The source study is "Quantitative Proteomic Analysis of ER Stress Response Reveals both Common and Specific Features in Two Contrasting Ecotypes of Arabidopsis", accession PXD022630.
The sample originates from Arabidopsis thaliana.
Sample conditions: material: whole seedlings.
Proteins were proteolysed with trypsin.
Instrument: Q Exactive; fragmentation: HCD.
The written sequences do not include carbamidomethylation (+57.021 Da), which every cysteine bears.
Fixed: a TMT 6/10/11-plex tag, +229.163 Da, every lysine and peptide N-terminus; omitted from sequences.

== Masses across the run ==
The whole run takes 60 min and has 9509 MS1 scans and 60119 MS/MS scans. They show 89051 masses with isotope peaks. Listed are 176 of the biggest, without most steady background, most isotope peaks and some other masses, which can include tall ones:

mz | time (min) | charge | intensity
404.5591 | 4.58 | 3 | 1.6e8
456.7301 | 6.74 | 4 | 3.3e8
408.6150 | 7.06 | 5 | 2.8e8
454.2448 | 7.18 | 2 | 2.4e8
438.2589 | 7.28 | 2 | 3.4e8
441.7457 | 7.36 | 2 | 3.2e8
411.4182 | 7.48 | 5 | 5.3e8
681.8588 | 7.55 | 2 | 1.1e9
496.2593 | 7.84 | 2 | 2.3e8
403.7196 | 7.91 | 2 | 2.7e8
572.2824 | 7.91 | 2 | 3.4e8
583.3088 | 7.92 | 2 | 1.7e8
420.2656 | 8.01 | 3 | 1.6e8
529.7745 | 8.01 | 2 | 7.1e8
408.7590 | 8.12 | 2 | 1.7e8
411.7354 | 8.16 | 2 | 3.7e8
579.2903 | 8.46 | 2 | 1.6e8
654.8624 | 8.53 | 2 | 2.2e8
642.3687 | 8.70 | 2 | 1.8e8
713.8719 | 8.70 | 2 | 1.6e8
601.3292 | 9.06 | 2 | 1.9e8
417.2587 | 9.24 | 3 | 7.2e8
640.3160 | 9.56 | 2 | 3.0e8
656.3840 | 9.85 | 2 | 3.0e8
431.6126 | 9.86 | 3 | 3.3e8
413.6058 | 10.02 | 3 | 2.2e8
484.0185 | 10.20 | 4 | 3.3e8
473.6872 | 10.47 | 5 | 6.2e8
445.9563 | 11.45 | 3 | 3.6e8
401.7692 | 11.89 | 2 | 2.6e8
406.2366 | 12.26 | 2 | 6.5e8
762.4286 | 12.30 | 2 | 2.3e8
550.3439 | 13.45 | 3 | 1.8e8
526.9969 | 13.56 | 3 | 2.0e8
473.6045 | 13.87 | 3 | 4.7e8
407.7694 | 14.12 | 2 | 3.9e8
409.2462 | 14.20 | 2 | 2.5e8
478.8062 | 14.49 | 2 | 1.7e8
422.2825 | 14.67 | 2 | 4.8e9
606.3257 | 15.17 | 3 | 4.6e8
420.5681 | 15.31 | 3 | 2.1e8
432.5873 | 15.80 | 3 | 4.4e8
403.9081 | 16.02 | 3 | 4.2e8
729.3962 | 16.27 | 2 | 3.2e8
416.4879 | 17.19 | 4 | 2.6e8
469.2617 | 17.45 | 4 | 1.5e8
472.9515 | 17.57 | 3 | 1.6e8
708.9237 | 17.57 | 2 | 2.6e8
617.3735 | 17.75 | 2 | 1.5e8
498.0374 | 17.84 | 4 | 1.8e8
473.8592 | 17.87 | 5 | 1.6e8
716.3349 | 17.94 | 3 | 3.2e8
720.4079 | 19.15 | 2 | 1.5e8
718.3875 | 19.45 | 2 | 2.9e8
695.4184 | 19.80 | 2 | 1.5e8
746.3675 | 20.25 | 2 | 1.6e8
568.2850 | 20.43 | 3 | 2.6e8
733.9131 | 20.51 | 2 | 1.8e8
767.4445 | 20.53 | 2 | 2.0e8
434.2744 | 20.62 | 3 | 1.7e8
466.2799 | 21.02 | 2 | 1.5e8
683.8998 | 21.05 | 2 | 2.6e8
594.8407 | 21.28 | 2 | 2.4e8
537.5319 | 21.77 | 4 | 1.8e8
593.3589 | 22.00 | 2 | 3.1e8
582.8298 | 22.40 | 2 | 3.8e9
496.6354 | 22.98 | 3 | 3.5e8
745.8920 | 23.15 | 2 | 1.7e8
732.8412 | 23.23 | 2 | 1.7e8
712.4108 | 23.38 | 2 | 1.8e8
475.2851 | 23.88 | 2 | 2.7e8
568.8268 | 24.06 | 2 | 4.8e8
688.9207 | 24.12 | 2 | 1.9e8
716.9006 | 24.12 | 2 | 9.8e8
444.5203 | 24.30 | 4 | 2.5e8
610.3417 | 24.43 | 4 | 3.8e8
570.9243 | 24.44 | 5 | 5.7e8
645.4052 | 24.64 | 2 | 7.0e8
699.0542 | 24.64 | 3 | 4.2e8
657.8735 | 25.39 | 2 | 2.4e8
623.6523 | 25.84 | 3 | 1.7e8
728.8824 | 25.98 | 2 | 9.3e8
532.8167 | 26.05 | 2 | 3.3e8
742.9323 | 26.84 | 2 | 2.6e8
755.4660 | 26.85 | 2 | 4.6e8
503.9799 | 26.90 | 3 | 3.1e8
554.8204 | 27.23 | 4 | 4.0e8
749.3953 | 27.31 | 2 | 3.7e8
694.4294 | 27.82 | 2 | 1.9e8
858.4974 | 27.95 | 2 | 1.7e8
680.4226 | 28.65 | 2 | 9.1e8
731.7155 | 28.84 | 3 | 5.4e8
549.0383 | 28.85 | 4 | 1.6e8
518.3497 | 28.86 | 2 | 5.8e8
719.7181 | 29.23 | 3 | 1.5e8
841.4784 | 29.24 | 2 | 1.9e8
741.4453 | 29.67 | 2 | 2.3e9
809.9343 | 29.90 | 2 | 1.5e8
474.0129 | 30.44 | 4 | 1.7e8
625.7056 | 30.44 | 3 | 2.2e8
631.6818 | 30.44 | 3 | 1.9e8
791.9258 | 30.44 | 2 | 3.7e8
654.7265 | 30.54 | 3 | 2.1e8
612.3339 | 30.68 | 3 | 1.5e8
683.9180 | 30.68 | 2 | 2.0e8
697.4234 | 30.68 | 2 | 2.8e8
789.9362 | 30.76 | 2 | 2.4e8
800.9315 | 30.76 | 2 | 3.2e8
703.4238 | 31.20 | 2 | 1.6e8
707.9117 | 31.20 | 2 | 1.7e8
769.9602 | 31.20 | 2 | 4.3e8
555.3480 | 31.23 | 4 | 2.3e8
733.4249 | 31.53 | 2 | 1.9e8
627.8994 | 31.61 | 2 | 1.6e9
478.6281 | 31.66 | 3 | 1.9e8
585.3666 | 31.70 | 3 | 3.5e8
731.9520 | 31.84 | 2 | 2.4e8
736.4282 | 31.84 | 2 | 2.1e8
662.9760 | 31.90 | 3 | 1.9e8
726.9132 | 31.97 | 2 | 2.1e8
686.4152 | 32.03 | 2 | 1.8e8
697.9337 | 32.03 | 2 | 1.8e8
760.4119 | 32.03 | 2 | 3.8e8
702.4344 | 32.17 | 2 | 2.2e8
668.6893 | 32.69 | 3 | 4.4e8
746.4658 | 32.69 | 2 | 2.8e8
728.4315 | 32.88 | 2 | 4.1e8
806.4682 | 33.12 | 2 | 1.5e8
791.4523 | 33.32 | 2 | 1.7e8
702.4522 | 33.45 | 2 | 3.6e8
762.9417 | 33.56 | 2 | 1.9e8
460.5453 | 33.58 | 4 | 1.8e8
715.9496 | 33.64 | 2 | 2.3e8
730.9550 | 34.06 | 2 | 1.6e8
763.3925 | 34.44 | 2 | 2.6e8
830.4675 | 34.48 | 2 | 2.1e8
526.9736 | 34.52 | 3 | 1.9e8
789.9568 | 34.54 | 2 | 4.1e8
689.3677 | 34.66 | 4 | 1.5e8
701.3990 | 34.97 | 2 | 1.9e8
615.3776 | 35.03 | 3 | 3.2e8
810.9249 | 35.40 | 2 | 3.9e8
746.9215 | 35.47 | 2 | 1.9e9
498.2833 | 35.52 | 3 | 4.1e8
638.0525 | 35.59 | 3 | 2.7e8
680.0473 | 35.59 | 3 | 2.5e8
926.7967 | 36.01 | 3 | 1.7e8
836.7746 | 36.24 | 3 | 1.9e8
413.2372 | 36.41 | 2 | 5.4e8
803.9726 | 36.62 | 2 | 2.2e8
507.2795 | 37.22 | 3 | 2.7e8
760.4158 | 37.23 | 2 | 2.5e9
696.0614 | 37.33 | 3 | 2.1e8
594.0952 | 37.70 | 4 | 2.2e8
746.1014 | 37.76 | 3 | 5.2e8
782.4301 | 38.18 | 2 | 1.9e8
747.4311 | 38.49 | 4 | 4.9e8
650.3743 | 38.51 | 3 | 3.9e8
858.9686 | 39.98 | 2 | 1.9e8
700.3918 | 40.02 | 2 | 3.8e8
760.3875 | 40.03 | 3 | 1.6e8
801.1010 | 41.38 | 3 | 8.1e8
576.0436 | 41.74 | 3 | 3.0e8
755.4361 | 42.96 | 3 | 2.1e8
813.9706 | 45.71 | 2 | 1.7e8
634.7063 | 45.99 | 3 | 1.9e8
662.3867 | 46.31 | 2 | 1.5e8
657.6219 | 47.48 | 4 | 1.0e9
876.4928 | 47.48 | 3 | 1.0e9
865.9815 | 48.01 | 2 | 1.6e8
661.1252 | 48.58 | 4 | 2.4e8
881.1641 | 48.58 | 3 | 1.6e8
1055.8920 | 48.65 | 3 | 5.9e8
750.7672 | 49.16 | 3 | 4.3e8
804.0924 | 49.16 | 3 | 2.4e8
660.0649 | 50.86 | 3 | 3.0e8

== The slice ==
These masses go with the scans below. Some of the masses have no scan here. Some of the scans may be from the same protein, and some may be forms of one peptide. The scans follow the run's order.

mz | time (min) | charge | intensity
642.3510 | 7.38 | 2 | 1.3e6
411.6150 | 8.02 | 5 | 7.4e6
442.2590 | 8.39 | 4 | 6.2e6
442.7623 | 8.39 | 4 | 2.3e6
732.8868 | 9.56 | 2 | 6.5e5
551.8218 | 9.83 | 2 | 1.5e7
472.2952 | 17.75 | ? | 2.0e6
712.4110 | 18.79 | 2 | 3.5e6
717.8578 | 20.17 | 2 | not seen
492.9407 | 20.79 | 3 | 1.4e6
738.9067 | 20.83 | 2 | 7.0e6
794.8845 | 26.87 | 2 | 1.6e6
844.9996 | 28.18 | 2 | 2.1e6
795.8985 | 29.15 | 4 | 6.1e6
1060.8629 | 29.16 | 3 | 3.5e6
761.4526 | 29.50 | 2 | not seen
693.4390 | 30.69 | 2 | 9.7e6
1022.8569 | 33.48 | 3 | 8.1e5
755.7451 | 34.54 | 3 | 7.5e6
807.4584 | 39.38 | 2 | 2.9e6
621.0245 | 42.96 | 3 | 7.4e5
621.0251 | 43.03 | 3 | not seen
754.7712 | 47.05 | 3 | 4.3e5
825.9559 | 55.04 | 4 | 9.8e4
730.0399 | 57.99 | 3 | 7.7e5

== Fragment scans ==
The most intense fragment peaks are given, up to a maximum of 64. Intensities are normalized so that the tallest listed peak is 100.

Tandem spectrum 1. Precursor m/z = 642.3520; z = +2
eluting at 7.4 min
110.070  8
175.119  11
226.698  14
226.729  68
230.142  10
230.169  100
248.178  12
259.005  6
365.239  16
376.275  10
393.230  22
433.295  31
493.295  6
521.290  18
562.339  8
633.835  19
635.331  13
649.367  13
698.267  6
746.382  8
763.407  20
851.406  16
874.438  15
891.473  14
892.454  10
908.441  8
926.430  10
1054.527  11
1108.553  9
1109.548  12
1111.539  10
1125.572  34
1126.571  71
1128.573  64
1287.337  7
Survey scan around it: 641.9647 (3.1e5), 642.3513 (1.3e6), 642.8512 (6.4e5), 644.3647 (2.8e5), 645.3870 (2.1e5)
Peptide: YQNSEGK (very high)
Source protein: Protein transport protein SEC23 F (SEC23F, Q8VXX0)
Ions assigned: {"intact tag": 230.169, "y2": 433.295, "b1": 393.230, "y5": 763.407, "prec-NH3 2+": 633.835, "b2": 521.290, "a1": 365.239, "b5": 851.406, "y6-NH3": 874.438, "y6": 891.473, "y4": 649.367, "b3": 635.331, "y1": 376.275, "b6": 908.441, "y5-NH3": 746.382, "y3": 562.339, "a2": 493.295}

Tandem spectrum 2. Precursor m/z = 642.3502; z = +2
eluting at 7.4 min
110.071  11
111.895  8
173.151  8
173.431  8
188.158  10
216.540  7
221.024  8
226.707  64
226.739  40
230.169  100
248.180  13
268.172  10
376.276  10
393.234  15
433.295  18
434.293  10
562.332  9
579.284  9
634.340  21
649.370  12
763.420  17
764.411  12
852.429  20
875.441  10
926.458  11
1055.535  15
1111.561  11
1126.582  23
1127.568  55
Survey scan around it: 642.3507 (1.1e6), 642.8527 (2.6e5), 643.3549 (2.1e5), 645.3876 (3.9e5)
Same precursor as scan 1 and at about the same time. The peaks in common include scan 1's b1, y1, y2, y3, y4 and y5.
Peptide: YQNSEGK (high)
Source protein: Protein transport protein SEC23 F (SEC23F, Q8VXX0)
Ions assigned: {"intact tag": 230.169, "y2": 433.295, "y5": 763.420, "b1": 393.234, "y4": 649.370, "y5 isotope": 764.411, "y1": 376.276, "y2 isotope": 434.293, "y3": 562.332}

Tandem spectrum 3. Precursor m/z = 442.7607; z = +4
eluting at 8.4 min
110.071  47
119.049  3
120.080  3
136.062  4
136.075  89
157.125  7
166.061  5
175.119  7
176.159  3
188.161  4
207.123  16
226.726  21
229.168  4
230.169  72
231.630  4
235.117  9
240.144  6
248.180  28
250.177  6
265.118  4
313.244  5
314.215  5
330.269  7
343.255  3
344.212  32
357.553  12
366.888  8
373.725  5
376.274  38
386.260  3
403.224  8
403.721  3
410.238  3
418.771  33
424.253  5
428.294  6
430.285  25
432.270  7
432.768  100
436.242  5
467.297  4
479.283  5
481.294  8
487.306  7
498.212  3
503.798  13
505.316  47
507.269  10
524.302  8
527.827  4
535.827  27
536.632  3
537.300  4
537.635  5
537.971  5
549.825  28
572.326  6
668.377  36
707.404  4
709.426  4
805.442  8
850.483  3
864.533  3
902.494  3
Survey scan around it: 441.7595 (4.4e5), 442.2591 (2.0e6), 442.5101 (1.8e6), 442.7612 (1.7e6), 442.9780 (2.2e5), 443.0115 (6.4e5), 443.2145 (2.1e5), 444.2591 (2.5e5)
Peptide: NYKPHYEK picked at isotope +2 (very high)
Source protein: Sulfhydryl oxidase 2 (QSOX2, Q9ZU40) (or a close relative)
Ions assigned: {"b3 2+": 432.768, "Imm-Y": 136.075, "intact tag": 230.169, "y2": 505.316, "Imm-H": 110.071, "y1": 376.274, "y3": 668.377, "b1": 344.212, "b5 2+": 549.825, "internal PH-CO": 207.123, "b2": 507.269, "internal PH": 235.117, "b4 2+": 481.294, "b5 3+": 366.888, "y4 2+": 403.224, "y4": 805.442, "y2-H2O": 487.306, "a2": 479.283, "b3-NH3 2+": 424.253, "y4 2+ isotope": 403.721, "y5": 902.494, "b3": 864.533}

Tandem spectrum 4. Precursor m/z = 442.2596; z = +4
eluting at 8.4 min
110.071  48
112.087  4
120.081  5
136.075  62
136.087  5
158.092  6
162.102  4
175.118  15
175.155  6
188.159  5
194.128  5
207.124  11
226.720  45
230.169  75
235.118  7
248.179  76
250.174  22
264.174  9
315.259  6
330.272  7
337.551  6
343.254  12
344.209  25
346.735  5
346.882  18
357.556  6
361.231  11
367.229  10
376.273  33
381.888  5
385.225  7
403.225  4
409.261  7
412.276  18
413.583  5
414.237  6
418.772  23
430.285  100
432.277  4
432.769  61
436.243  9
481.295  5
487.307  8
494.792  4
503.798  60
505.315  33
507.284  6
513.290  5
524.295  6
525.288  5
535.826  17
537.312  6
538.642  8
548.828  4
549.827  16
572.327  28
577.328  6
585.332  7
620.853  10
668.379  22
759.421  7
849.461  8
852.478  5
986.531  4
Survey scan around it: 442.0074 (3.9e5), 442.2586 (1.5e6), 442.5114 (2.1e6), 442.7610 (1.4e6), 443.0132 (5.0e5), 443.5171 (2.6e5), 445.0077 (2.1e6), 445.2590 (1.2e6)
Peptide: NYKPHYEK (very high)
Source protein: Sulfhydryl oxidase 2 (QSOX2, Q9ZU40) (or a close relative)
Ions assigned: {"intact tag": 230.169, "Imm-Y": 136.075, "b3 2+": 432.769, "Imm-H": 110.071, "y1": 376.273, "y2": 505.315, "b1": 344.209, "y3": 668.379, "b5 2+": 549.827, "y2-H2O": 487.307, "b2": 507.284, "b4 2+": 481.295, "y4 2+": 403.225}

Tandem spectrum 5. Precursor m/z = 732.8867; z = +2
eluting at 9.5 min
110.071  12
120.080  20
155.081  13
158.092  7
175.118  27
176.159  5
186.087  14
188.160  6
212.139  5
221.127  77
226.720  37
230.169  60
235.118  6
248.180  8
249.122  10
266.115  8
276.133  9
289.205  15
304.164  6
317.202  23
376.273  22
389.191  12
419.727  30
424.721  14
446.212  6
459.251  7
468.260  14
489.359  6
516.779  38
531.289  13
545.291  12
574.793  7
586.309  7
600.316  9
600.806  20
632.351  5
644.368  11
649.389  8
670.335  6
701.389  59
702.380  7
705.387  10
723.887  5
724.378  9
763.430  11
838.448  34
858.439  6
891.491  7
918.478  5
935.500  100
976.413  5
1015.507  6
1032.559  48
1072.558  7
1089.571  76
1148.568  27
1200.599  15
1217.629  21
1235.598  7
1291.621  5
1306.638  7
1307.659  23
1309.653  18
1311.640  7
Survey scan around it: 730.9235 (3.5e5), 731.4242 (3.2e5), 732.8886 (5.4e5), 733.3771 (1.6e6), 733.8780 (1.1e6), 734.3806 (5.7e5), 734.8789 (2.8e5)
Peptide: SPCQNCLK (high)
Source protein: Heat shock 70 kDa protein 9, mitochondrial (HSP70-9, Q8GUM2)
Ions assigned: {"intact tag": 230.169, "y7": 1148.568, "b1": 317.202, "y1": 376.273, "a1": 289.205, "y4": 763.430, "prec-NH3 2+": 724.378, "y3": 649.389, "y5": 891.491, "y7 2+": 574.793, "y2": 489.359, "prec-H2O 2+": 723.887, "b6": 976.413}

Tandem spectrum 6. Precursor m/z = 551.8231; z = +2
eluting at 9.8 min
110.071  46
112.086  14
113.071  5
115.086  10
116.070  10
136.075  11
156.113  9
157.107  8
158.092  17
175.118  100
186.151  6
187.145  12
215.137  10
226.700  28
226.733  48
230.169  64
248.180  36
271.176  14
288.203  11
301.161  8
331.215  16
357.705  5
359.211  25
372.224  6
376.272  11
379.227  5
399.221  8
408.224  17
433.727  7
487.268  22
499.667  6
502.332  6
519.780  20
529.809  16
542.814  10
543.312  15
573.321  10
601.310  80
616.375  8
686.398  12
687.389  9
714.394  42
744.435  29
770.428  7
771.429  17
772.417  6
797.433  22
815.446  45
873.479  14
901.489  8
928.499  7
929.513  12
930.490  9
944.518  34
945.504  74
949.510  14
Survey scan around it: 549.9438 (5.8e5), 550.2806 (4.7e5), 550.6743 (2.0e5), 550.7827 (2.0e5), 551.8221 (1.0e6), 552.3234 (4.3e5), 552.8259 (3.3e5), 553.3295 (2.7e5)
Peptide: EQNITIR (very high)
Source protein: Heat shock 70 kDa protein 9, mitochondrial (HSP70-9, Q8GUM2)
Ions assigned: {"y1": 175.118, "b3": 601.310, "intact tag": 230.169, "b5": 815.446, "b4": 714.394, "y6": 744.435, "b1": 359.211, "b5-H2O": 797.433, "b2": 487.268, "y1-NH3": 158.092, "a1": 331.215, "prec-NH3 2+": 543.312, "y2-NH3": 271.176, "Imm-R-NH3": 112.086, "internal IT-CO": 187.145, "a4": 686.398, "y2": 288.203, "a3": 573.321, "prec-H2O 2+": 542.814, "internal IT": 215.137, "y1-H2O": 157.107, "y5": 616.375, "y4": 502.332, "y3-NH3": 372.224}

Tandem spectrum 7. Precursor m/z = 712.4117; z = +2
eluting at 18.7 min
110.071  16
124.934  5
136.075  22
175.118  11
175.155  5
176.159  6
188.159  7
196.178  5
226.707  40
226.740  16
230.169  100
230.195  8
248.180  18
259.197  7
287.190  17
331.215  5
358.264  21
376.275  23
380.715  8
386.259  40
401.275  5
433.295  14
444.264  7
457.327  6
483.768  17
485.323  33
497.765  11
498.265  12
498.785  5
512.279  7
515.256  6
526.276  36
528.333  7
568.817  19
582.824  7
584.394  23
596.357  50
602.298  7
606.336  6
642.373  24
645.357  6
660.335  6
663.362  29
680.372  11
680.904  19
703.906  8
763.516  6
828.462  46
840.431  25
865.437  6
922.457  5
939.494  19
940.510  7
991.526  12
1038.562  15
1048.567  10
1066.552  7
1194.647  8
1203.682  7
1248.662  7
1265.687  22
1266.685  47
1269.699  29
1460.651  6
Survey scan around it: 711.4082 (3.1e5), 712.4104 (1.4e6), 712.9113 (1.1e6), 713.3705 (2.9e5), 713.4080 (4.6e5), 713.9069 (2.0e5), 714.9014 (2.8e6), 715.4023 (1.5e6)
Peptide: GVVVEDYGK (very high)
Source protein: hypothetical protein (AXX17_At3g04570, A0A384LLQ1)
Ions assigned: {"intact tag": 230.169, "y3": 596.357, "b6": 828.462, "b2": 386.259, "b3": 485.323, "y5": 840.431, "y1": 376.275, "b4": 584.394, "Imm-Y": 136.075, "a2": 358.264, "y6": 939.494, "b1": 287.190, "y7": 1038.562, "y2": 433.295, "b7": 991.526, "a1": 259.197, "y6 isotope": 940.510, "a3": 457.327}

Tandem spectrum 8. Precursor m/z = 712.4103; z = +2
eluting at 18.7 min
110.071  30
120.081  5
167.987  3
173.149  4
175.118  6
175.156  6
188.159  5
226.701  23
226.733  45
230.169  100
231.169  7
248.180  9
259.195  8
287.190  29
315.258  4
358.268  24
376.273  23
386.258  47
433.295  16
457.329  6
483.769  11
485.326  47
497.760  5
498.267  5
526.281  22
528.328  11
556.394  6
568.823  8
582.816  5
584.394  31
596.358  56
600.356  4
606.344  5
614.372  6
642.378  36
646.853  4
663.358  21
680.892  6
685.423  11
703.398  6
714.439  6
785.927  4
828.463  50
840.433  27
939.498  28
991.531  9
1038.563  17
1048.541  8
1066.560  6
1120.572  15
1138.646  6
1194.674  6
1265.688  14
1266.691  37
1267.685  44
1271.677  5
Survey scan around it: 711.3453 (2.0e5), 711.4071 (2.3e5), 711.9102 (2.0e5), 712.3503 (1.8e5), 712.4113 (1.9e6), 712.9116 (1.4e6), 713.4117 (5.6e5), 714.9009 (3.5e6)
Same precursor as scan 7 and at about the same time. Shared peaks include that scan's b6, b7, y1, y2, y3, y5, y6 and y7.
Peptide: GVVVEDYGK (very high)
Source protein: hypothetical protein (AXX17_At3g04570, A0A384LLQ1)
Ions assigned: {"intact tag": 230.169, "y3": 596.358, "b6": 828.463, "b2": 386.258, "b3": 485.326, "b4": 584.394, "b1": 287.190, "y6": 939.498, "y5": 840.433, "y1-H2O": 358.268, "y1": 376.273, "y7": 1038.563, "y2": 433.295, "b7": 991.531, "a1": 259.195, "b8": 1048.541, "intact tag isotope": 231.169, "a4": 556.394, "a3": 457.329, "prec-H2O 2+": 703.398}

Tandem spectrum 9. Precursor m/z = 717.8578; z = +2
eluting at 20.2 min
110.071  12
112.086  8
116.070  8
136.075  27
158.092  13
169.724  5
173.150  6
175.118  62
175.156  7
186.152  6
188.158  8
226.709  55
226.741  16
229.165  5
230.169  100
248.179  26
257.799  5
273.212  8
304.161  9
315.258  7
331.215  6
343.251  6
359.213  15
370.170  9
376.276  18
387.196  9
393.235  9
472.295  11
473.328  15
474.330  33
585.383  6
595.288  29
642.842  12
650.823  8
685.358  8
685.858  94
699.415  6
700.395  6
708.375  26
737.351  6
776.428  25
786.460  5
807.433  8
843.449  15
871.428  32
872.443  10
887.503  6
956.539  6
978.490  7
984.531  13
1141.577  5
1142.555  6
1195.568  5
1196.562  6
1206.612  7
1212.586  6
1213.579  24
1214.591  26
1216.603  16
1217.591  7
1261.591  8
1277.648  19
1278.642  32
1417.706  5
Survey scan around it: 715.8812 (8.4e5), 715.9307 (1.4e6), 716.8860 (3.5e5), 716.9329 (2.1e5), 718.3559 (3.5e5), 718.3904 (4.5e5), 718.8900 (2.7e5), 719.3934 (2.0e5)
Peptide: YSDLYLM[+15.9949]ER (very high)
Source protein: Peroxisome biogenesis protein 22 (PEX22, Q9LSX7)
Ions assigned: {"intact tag": 230.169, "prec-CH4SO 2+": 685.858, "y1": 175.118, "b5": 871.428, "b3": 595.288, "Imm-Y": 136.075, "b4": 708.375, "y6-CH4SO": 776.428, "a5": 843.449, "b6": 984.531, "y1-NH3": 158.092, "b5 isotope": 872.443, "y3-CH4SO": 387.196, "y2": 304.161, "b1": 393.235, "Imm-R-NH3": 112.086, "y8-CH4SO": 978.490, "a6": 956.539}

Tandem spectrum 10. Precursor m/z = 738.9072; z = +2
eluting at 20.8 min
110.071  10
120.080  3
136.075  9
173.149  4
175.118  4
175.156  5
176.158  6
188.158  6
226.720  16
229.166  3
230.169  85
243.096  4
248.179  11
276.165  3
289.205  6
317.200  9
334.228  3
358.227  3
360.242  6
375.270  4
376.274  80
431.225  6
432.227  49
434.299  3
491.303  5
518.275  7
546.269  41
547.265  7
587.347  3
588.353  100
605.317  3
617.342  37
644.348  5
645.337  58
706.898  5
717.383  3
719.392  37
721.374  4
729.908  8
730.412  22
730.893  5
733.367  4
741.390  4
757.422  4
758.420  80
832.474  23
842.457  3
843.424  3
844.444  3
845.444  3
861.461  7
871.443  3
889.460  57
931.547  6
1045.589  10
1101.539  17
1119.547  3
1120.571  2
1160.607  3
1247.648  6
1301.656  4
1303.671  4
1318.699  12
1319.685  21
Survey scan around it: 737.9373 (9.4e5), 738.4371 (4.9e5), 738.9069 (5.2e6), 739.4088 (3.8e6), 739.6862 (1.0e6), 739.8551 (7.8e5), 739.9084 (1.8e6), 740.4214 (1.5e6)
Peptide: SDNVLMPDK (very high)
Source protein: Molybdenum cofactor sulfurase family protein (T19K24.17, O48588)
Ions assigned: {"y3": 588.353, "intact tag": 230.169, "b5": 758.420, "y1": 376.274, "b4": 645.337, "b6": 889.460, "b2": 432.227, "b3": 546.269, "a4": 617.342, "y4": 719.392, "y5": 832.474, "b8": 1101.539, "y7": 1045.589, "b1": 317.200, "prec-H2O 2+": 729.908, "a3": 518.275, "b3 isotope": 547.265, "a6": 861.461, "y6": 931.547, "a1": 289.205, "y2": 491.303, "b5-NH3": 741.390, "y8": 1160.607, "b6-H2O": 871.443}

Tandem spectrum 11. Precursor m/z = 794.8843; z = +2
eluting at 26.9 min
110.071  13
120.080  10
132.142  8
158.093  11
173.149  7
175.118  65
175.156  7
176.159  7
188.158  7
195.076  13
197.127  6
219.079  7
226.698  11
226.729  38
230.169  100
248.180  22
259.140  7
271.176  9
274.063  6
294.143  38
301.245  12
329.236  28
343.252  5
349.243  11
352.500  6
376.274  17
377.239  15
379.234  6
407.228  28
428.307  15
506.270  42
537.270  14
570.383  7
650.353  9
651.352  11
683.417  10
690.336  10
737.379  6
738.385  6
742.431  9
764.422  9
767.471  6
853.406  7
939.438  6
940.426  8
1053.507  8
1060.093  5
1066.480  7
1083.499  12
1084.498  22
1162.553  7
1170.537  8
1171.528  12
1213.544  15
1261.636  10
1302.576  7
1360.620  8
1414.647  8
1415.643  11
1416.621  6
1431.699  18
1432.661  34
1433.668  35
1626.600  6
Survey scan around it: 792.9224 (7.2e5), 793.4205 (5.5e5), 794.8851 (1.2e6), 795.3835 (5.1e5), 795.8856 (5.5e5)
Peptide: FCLSGSSDSMIR (high)
Source protein: hypothetical protein (AXX17_At3g04570, A0A384LLQ1)
Ions assigned: {"intact tag": 230.169, "y1": 175.118, "y4": 506.270, "b1": 377.239, "b2": 537.270, "b8": 1083.499, "y1-NH3": 158.093, "b11 isotope": 1415.643, "a1": 349.243, "y6-H2O": 690.336, "Imm-F": 120.080, "y2-NH3": 271.176, "b3": 650.353, "b9": 1170.537, "b11": 1414.647, "b4": 737.379, "y9": 939.438}

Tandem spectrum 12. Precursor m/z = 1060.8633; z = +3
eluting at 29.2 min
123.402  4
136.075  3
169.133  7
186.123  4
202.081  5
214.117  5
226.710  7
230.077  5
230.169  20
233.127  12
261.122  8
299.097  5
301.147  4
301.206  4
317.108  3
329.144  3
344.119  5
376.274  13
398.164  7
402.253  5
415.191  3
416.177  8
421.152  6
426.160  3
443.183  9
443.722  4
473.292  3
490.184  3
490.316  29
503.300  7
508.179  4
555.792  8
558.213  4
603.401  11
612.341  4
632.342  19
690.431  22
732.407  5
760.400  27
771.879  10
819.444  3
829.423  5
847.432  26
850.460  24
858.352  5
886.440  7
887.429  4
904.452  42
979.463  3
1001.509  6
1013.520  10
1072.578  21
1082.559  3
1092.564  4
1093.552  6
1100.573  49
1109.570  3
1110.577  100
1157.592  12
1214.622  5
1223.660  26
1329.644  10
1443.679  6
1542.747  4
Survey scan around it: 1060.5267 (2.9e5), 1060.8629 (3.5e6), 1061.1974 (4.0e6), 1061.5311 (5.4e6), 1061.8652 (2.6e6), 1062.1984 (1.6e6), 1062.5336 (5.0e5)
Peptide: ATTEQSGPVGGDNVDSNVLPYCSINK (very high)
Source protein: PGR5-like protein 1A, chloroplastic (PGRL1A, Q8H112)
Ions assigned: {"y7": 1110.577, "b9": 1100.573, "b7": 904.452, "y2": 490.316, "b5": 760.400, "y8": 1223.660, "b6": 847.432, "y5": 850.460, "y4": 690.431, "a9": 1072.578, "intact tag": 230.169, "b4": 632.342, "y1": 376.274, "internal PY-CO": 233.127, "b10": 1157.592, "y3": 603.401, "y6": 1013.520, "b12": 1329.644, "y7 2+": 555.792, "internal PY": 261.122, "internal NVDS": 416.177, "b3": 503.300, "b7-H2O": 886.440, "b8": 1001.509, "internal PYC": 421.152, "b13": 1443.679, "y7-NH3": 1093.552, "a5": 732.407, "internal GGDN": 344.119, "internal NV": 214.117, "b2": 402.253, "b6-H2O": 829.423, "b11": 1214.622, "internal SN": 202.081, "internal DSN-H2O": 299.097, "internal DN": 230.077, "internal SNV": 301.147, "internal NV-CO": 186.123, "b14": 1542.747, "b1": 301.206, "y7-H2O": 1092.564, "b7-NH3": 887.429, "internal PYCS": 508.179, "a6": 819.444, "internal DSN": 317.108, "b9-H2O": 1082.559, "Imm-Y": 136.075, "y2-NH3": 473.292, "internal DNV": 329.144}

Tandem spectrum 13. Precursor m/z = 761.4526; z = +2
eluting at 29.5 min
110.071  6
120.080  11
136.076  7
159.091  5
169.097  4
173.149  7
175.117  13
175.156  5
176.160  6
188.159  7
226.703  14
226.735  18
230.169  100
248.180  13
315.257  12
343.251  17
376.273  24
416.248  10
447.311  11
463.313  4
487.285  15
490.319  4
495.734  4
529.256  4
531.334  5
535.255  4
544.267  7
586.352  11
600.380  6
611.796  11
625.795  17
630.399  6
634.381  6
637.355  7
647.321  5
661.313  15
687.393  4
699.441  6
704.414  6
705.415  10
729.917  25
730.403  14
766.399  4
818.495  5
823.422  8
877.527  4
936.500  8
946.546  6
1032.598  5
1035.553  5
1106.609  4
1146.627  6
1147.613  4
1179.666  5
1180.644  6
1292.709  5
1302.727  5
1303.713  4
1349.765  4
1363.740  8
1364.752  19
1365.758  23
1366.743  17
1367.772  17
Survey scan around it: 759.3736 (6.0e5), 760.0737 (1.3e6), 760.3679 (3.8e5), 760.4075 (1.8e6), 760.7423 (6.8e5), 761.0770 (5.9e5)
Peptide: LFGSAIQEAK (very high)
Source protein: hypothetical protein (AT9943_LOCUS20671, A0A7G2FBZ4)
Ions assigned: {"intact tag": 230.169, "y1": 376.273, "b1": 343.251, "a1": 315.257, "Imm-F": 120.080, "y2": 447.311, "b5": 705.415, "y4": 704.414, "b4": 634.381, "b7": 946.546, "b9": 1146.627, "y9": 1179.666, "b6": 818.495, "y8": 1032.598, "b5-H2O": 687.393, "b2": 490.319, "b9 isotope": 1147.613}
Another precursor seems to contribute: WAVLGECTK (2+, m/z 761.43): b2 487.285, b3 586.352, y3 637.355, b4 699.441, y4 766.399, y5 823.422, y6 936.500, y8 1106.609

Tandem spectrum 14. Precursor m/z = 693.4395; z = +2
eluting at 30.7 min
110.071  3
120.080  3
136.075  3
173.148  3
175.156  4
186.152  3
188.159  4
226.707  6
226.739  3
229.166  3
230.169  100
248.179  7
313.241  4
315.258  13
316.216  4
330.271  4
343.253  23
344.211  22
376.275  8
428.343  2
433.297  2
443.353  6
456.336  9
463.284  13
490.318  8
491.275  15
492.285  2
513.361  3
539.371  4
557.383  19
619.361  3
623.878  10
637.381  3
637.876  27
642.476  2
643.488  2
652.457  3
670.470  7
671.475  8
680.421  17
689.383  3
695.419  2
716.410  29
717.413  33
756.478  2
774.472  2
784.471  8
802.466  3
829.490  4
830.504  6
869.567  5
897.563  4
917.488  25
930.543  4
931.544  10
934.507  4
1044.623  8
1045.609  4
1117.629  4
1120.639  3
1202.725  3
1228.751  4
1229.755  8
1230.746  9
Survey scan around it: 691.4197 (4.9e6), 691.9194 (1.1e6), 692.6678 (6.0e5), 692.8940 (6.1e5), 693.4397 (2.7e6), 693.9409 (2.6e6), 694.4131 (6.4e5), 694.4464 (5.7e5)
Peptide: LITLPEGGK (very high)
Source protein: PGR5-like protein 1B, chloroplastic (PGRL1B, Q8GYC7)
Ions assigned: {"intact tag": 230.169, "y5": 716.410, "b1": 343.253, "b3": 557.383, "a1": 315.258, "b2": 456.336, "y3": 490.318, "y1": 376.275, "b4": 670.470, "b3-H2O": 539.371, "y7": 930.543, "y6": 829.490, "y4": 619.361, "b4-H2O": 652.457, "a4": 642.476, "a2": 428.343, "y2": 433.297}

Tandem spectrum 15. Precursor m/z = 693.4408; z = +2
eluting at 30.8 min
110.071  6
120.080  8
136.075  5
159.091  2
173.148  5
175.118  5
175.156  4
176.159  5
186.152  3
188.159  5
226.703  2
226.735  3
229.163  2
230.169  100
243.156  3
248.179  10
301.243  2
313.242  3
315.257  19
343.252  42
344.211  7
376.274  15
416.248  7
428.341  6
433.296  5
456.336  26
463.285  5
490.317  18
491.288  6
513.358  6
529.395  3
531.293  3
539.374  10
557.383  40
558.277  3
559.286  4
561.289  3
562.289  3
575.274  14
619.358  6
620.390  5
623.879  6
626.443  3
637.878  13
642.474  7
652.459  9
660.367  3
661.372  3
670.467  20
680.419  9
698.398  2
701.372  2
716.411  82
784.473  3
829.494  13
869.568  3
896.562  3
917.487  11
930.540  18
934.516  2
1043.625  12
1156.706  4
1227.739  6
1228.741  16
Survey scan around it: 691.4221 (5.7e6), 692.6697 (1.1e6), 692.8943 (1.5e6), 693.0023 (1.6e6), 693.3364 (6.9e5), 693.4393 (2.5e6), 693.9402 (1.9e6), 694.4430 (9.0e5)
Same precursor as scan 14 and at about the same time. Shared peaks include scan 14's b4, y1, y2, y3, y4, y5, y6 and y7.
Peptide: LITLPEGGK (very high)
Source protein: PGR5-like protein 1B, chloroplastic (PGRL1B, Q8GYC7)
Ions assigned: {"intact tag": 230.169, "y5": 716.411, "b1": 343.252, "b3": 557.383, "b2": 456.336, "b4": 670.467, "a1": 315.257, "y7": 930.540, "y3": 490.317, "y1": 376.274, "y6": 829.494, "y8": 1043.625, "b3-H2O": 539.374, "b4-H2O": 652.459, "a4": 642.474, "y4": 619.358, "a2": 428.341, "y2": 433.296, "b6": 896.562, "y5-H2O": 698.398}

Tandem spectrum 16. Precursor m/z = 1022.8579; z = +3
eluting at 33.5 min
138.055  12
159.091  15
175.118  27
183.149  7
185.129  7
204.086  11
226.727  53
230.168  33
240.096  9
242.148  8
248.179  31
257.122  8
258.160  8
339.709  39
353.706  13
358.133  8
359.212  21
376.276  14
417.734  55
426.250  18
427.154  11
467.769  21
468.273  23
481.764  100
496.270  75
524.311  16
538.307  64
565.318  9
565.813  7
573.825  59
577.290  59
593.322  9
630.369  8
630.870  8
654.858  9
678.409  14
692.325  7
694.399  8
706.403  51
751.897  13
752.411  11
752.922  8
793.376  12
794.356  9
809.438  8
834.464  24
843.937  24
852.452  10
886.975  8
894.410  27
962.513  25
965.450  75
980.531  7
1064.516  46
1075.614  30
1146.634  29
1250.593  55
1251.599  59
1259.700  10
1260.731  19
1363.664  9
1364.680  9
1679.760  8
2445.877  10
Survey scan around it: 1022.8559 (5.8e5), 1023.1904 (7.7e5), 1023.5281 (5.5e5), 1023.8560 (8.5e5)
Peptide: EHPIQQLALQDNSIWVATTDSSVER (very high)
Source protein: hypothetical protein (AXX17_At3g04570, A0A384LLQ1)
Ions assigned: {"b6 2+": 481.764, "b2": 496.270, "y9": 965.450, "b7 2+": 538.307, "y5": 577.290, "b8 2+": 573.825, "y11 isotope": 1251.599, "y11": 1250.593, "b5 2+": 417.734, "b4": 706.403, "y10": 1064.516, "intact tag": 230.168, "b7": 1075.614, "b8": 1146.634, "y1": 175.118, "y8": 894.410, "b6": 962.513, "b5": 834.464, "b13-NH3 2+": 843.937, "a2": 468.273, "b1": 359.212, "Imm-W": 159.091, "a4": 678.409, "b4 2+": 353.706, "b11 2+": 751.897, "y7": 793.376, "b11 2+ isotope": 752.411, "b13 2+": 852.452, "b3": 593.322, "a3": 565.318, "y12 isotope": 1364.680, "y12": 1363.664, "b11 2+ 2nd isotope": 752.922, "internal IQ": 242.148, "internal QQ": 257.122, "b9 2+ isotope": 630.870, "b10 2+": 694.399, "y15": 1679.760, "b9 2+": 630.369, "internal QDN": 358.133, "y6": 692.325, "internal LA": 185.129}

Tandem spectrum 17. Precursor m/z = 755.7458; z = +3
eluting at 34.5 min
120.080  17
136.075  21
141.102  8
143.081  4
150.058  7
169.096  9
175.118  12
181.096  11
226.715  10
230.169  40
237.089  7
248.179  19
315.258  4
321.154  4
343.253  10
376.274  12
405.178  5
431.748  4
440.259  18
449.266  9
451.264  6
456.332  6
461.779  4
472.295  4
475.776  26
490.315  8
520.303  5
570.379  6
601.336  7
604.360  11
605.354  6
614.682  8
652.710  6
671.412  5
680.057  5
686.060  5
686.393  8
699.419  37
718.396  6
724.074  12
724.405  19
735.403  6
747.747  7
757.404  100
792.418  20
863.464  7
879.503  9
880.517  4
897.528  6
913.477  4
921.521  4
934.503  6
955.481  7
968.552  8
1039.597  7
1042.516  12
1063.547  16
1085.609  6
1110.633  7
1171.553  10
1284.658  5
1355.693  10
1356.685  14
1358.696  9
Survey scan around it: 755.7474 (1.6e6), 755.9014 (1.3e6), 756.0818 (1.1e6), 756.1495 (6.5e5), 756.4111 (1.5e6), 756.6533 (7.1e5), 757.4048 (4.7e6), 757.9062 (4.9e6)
Peptide: IINEPTAAALSYGMNNK (very high)
Source protein: Heat shock 70 kDa protein 9, mitochondrial (HSP70-9, Q8GUM2)
Ions assigned: {"intact tag": 230.169, "b4": 699.419, "Imm-Y": 136.075, "y5": 792.418, "y7": 1042.516, "y1": 376.274, "y3": 604.360, "b1": 343.253, "b6-H2O": 879.503, "b7": 968.552, "y2": 490.315, "b9": 1110.633, "y6": 955.481, "b8": 1039.597, "y4": 735.403, "y3 isotope": 605.354, "b6": 897.528, "b2": 456.332, "b3": 570.379, "a1": 315.258, "b6-H2O isotope": 880.517}

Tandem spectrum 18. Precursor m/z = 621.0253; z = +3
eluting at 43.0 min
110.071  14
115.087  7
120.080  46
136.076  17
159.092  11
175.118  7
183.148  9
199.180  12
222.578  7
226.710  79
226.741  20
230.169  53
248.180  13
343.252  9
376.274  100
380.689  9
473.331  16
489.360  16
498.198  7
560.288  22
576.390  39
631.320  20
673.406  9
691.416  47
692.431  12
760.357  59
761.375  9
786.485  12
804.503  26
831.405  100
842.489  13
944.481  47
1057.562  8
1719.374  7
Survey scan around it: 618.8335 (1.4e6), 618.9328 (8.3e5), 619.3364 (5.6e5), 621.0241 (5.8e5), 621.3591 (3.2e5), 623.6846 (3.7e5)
Peptide: NTDAEALILDSLK (very high)
Source protein: hypothetical protein (AT9943_LOCUS20671, A0A7G2FBZ4)
Ions assigned: {"b6": 831.405, "y1": 376.274, "b5": 760.357, "intact tag": 230.169, "b7": 944.481, "y4": 691.416, "y3": 576.390, "y5": 804.503, "b3": 560.288, "b4": 631.320, "y2": 489.360, "y4 isotope": 692.431, "y5-H2O": 786.485, "y4-H2O": 673.406, "b8": 1057.562}

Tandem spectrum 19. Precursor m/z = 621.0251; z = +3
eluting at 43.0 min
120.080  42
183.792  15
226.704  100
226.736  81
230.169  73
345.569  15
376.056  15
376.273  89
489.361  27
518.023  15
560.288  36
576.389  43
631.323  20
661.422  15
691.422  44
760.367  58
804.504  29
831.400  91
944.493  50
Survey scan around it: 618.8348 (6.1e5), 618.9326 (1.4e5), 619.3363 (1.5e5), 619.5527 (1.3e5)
Same precursor as scan 18 and at about the same time. Shared peaks include scan 18's b5, b6, b7, y1, y2, y3, y4 and y5.
Peptide: NTDAEALILDSLK (very high)
Source protein: hypothetical protein (AT9943_LOCUS20671, A0A7G2FBZ4)
Ions assigned: {"b6": 831.400, "y1": 376.273, "intact tag": 230.169, "b5": 760.367, "b7": 944.493, "y4": 691.422, "y3": 576.389, "b3": 560.288, "y5": 804.504, "y2": 489.361, "b4": 631.323}

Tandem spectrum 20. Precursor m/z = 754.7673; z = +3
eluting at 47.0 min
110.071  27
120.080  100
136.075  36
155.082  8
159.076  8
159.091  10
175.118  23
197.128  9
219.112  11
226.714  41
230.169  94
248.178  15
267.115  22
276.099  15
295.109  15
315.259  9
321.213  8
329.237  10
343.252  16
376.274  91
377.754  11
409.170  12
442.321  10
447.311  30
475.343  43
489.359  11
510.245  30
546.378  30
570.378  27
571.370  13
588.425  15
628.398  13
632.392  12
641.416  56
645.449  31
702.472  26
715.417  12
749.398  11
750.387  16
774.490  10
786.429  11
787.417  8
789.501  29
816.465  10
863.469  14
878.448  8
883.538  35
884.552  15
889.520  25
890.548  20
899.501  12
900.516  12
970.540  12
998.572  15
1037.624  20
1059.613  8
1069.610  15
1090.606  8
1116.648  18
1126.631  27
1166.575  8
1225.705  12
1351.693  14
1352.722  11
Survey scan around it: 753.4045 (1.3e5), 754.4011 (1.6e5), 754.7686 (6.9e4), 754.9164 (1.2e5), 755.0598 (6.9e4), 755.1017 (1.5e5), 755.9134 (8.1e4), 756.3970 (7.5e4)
Peptide: VLQALEN[+0.9840]AGVFTSGGLVK (high)
Source protein: Peroxisome biogenesis protein 22 (PEX22, Q9LSX7)
Ions assigned: {"Imm-F": 120.080, "intact tag": 230.169, "y1": 376.274, "b4": 641.416, "y2": 475.343, "b6": 883.538, "y4": 645.449, "y6": 789.501, "b9": 1126.631, "b3": 570.378, "y5": 702.472, "y8": 1037.624, "y7": 890.548, "b6 isotope": 884.552, "b8": 1069.610, "b7": 998.572, "y3": 588.425, "b10": 1225.705, "b1": 329.237, "b2": 442.321}

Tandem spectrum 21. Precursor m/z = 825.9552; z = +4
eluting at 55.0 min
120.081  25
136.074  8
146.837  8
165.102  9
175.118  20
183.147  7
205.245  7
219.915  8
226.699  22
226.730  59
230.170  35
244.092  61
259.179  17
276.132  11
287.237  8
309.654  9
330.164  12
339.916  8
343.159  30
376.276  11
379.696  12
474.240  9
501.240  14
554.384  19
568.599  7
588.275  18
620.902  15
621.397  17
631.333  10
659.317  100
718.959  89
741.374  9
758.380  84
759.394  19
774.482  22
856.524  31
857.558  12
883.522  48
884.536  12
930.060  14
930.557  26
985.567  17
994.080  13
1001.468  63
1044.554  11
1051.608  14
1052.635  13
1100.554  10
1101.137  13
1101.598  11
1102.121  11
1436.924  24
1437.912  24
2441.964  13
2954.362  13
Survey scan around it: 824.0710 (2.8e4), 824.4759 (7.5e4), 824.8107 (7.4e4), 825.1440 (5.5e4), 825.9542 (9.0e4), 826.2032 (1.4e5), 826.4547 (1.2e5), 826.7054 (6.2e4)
Peptide: EDNAVQDVVDQFFQPVKPTLGQIVR (very high)
Source protein: Peroxisome biogenesis protein 22 (PEX22, Q9LSX7)
Ions assigned: {"b4": 659.317, "y11 2+": 718.959, "b5": 758.380, "b7": 1001.468, "internal QD": 244.092, "y8": 883.522, "intact tag": 230.170, "y13 2+": 856.524, "internal VQD": 343.159, "y14 2+ isotope": 930.557, "Imm-F": 120.081, "y11 isotope": 1437.912, "y11": 1436.924, "y12-NH3 2+": 774.482, "y1": 175.118, "b5 isotope": 759.394, "internal PVK": 554.384, "b3": 588.275, "y9 2+ isotope": 621.397, "y15-NH3 2+": 985.567, "y9 2+": 620.902, "y14 2+": 930.060, "y16 2+": 1051.608, "y17 2+": 1101.137, "y15 2+": 994.080, "y8 isotope": 884.536, "internal QF": 276.132, "a4": 631.333, "b8": 1100.554, "b2": 474.240, "b5-NH3": 741.374}

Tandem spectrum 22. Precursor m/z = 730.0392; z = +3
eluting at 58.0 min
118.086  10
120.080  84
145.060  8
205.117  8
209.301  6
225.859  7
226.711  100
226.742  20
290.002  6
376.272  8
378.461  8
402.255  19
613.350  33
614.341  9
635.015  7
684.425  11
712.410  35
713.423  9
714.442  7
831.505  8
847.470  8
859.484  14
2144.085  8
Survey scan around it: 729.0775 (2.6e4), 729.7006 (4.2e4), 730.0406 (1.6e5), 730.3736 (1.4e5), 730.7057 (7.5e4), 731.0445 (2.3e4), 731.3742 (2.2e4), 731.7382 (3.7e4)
Peptide: TAPNVFTSQSIEQFFGSV (high)
Source protein: Peroxisome biogenesis protein 22 (PEX22, Q9LSX7)
Ions assigned: {"Imm-F": 120.080, "b5": 712.410, "b4": 613.350, "b2": 402.255, "b6": 859.484, "a5": 684.425, "y1": 118.086, "b5 isotope": 713.423, "internal GS": 145.060, "y2": 205.117}

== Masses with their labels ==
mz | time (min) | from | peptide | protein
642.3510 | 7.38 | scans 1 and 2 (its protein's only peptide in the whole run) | YQNSEGK | SEC23F (rests on one peptide)
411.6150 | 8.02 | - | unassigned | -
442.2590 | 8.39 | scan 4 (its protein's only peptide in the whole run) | NYKPHYEK | QSOX2 (or a close relative) (rests on one peptide)
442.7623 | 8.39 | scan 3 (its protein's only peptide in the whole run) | NYKPHYEK picked at isotope +2 | QSOX2 (or a close relative) (rests on one peptide)
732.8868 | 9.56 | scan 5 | SPCQNCLK | HSP70-9
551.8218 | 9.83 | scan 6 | EQNITIR | HSP70-9
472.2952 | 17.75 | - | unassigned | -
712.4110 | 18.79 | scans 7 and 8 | GVVVEDYGK | hypothetical protein (A0A384LLQ1)
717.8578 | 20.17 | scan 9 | YSDLYLM[+15.9949]ER | PEX22
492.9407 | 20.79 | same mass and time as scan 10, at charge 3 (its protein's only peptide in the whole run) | SDNVLMPDK | T19K24.17 (rests on one peptide)
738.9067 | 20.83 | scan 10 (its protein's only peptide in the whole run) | SDNVLMPDK | T19K24.17 (rests on one peptide)
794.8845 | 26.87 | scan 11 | FCLSGSSDSMIR | hypothetical protein (A0A384LLQ1)
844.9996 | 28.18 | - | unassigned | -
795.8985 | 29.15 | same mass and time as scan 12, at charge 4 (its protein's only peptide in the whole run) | ATTEQSGPVGGDNVDSNVLPYCSINK | PGRL1A (rests on one peptide)
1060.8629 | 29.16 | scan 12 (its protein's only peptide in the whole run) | ATTEQSGPVGGDNVDSNVLPYCSINK | PGRL1A (rests on one peptide)
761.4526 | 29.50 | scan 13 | LFGSAIQEAK | hypothetical protein (A0A7G2FBZ4)
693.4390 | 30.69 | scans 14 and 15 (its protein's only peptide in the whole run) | LITLPEGGK | PGRL1B (rests on one peptide)
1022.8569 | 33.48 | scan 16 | EHPIQQLALQDNSIWVATTDSSVER | hypothetical protein (A0A384LLQ1)
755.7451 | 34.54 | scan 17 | IINEPTAAALSYGMNNK | HSP70-9
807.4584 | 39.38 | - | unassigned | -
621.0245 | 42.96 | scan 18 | NTDAEALILDSLK | hypothetical protein (A0A7G2FBZ4)
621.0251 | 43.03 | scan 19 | NTDAEALILDSLK | hypothetical protein (A0A7G2FBZ4)
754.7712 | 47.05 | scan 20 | VLQALEN[+0.9840]AGVFTSGGLVK | PEX22
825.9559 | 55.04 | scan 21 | EDNAVQDVVDQFFQPVKPTLGQIVR | PEX22
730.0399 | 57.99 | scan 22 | TAPNVFTSQSIEQFFGSV | PEX22

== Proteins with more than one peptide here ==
- Scans 5, 6 and 17: 3 peptides of Heat shock 70 kDa protein 9, mitochondrial (HSP70-9, Q8GUM2). These scans cover residues 218-234, 362-369 and 540-546 of its 682 residues.
- Scans 7, 8, 11 and 16: 3 peptides of hypothetical protein (AXX17_At3g04570, A0A384LLQ1). These scans cover residues 269-280, 338-362 and 445-453 of its 753 residues.
- Scans 9, 20, 21 and 22: 4 peptides of Peroxisome biogenesis protein 22 (PEX22, Q9LSX7). These scans cover residues 108-132, 178-186, 196-213 and 266-283 of its 283 residues.
- Scans 13, 18 and 19: 2 peptides of hypothetical protein (AT9943_LOCUS20671, A0A7G2FBZ4). These scans cover residues 56-65 and 176-188 of its 907 residues.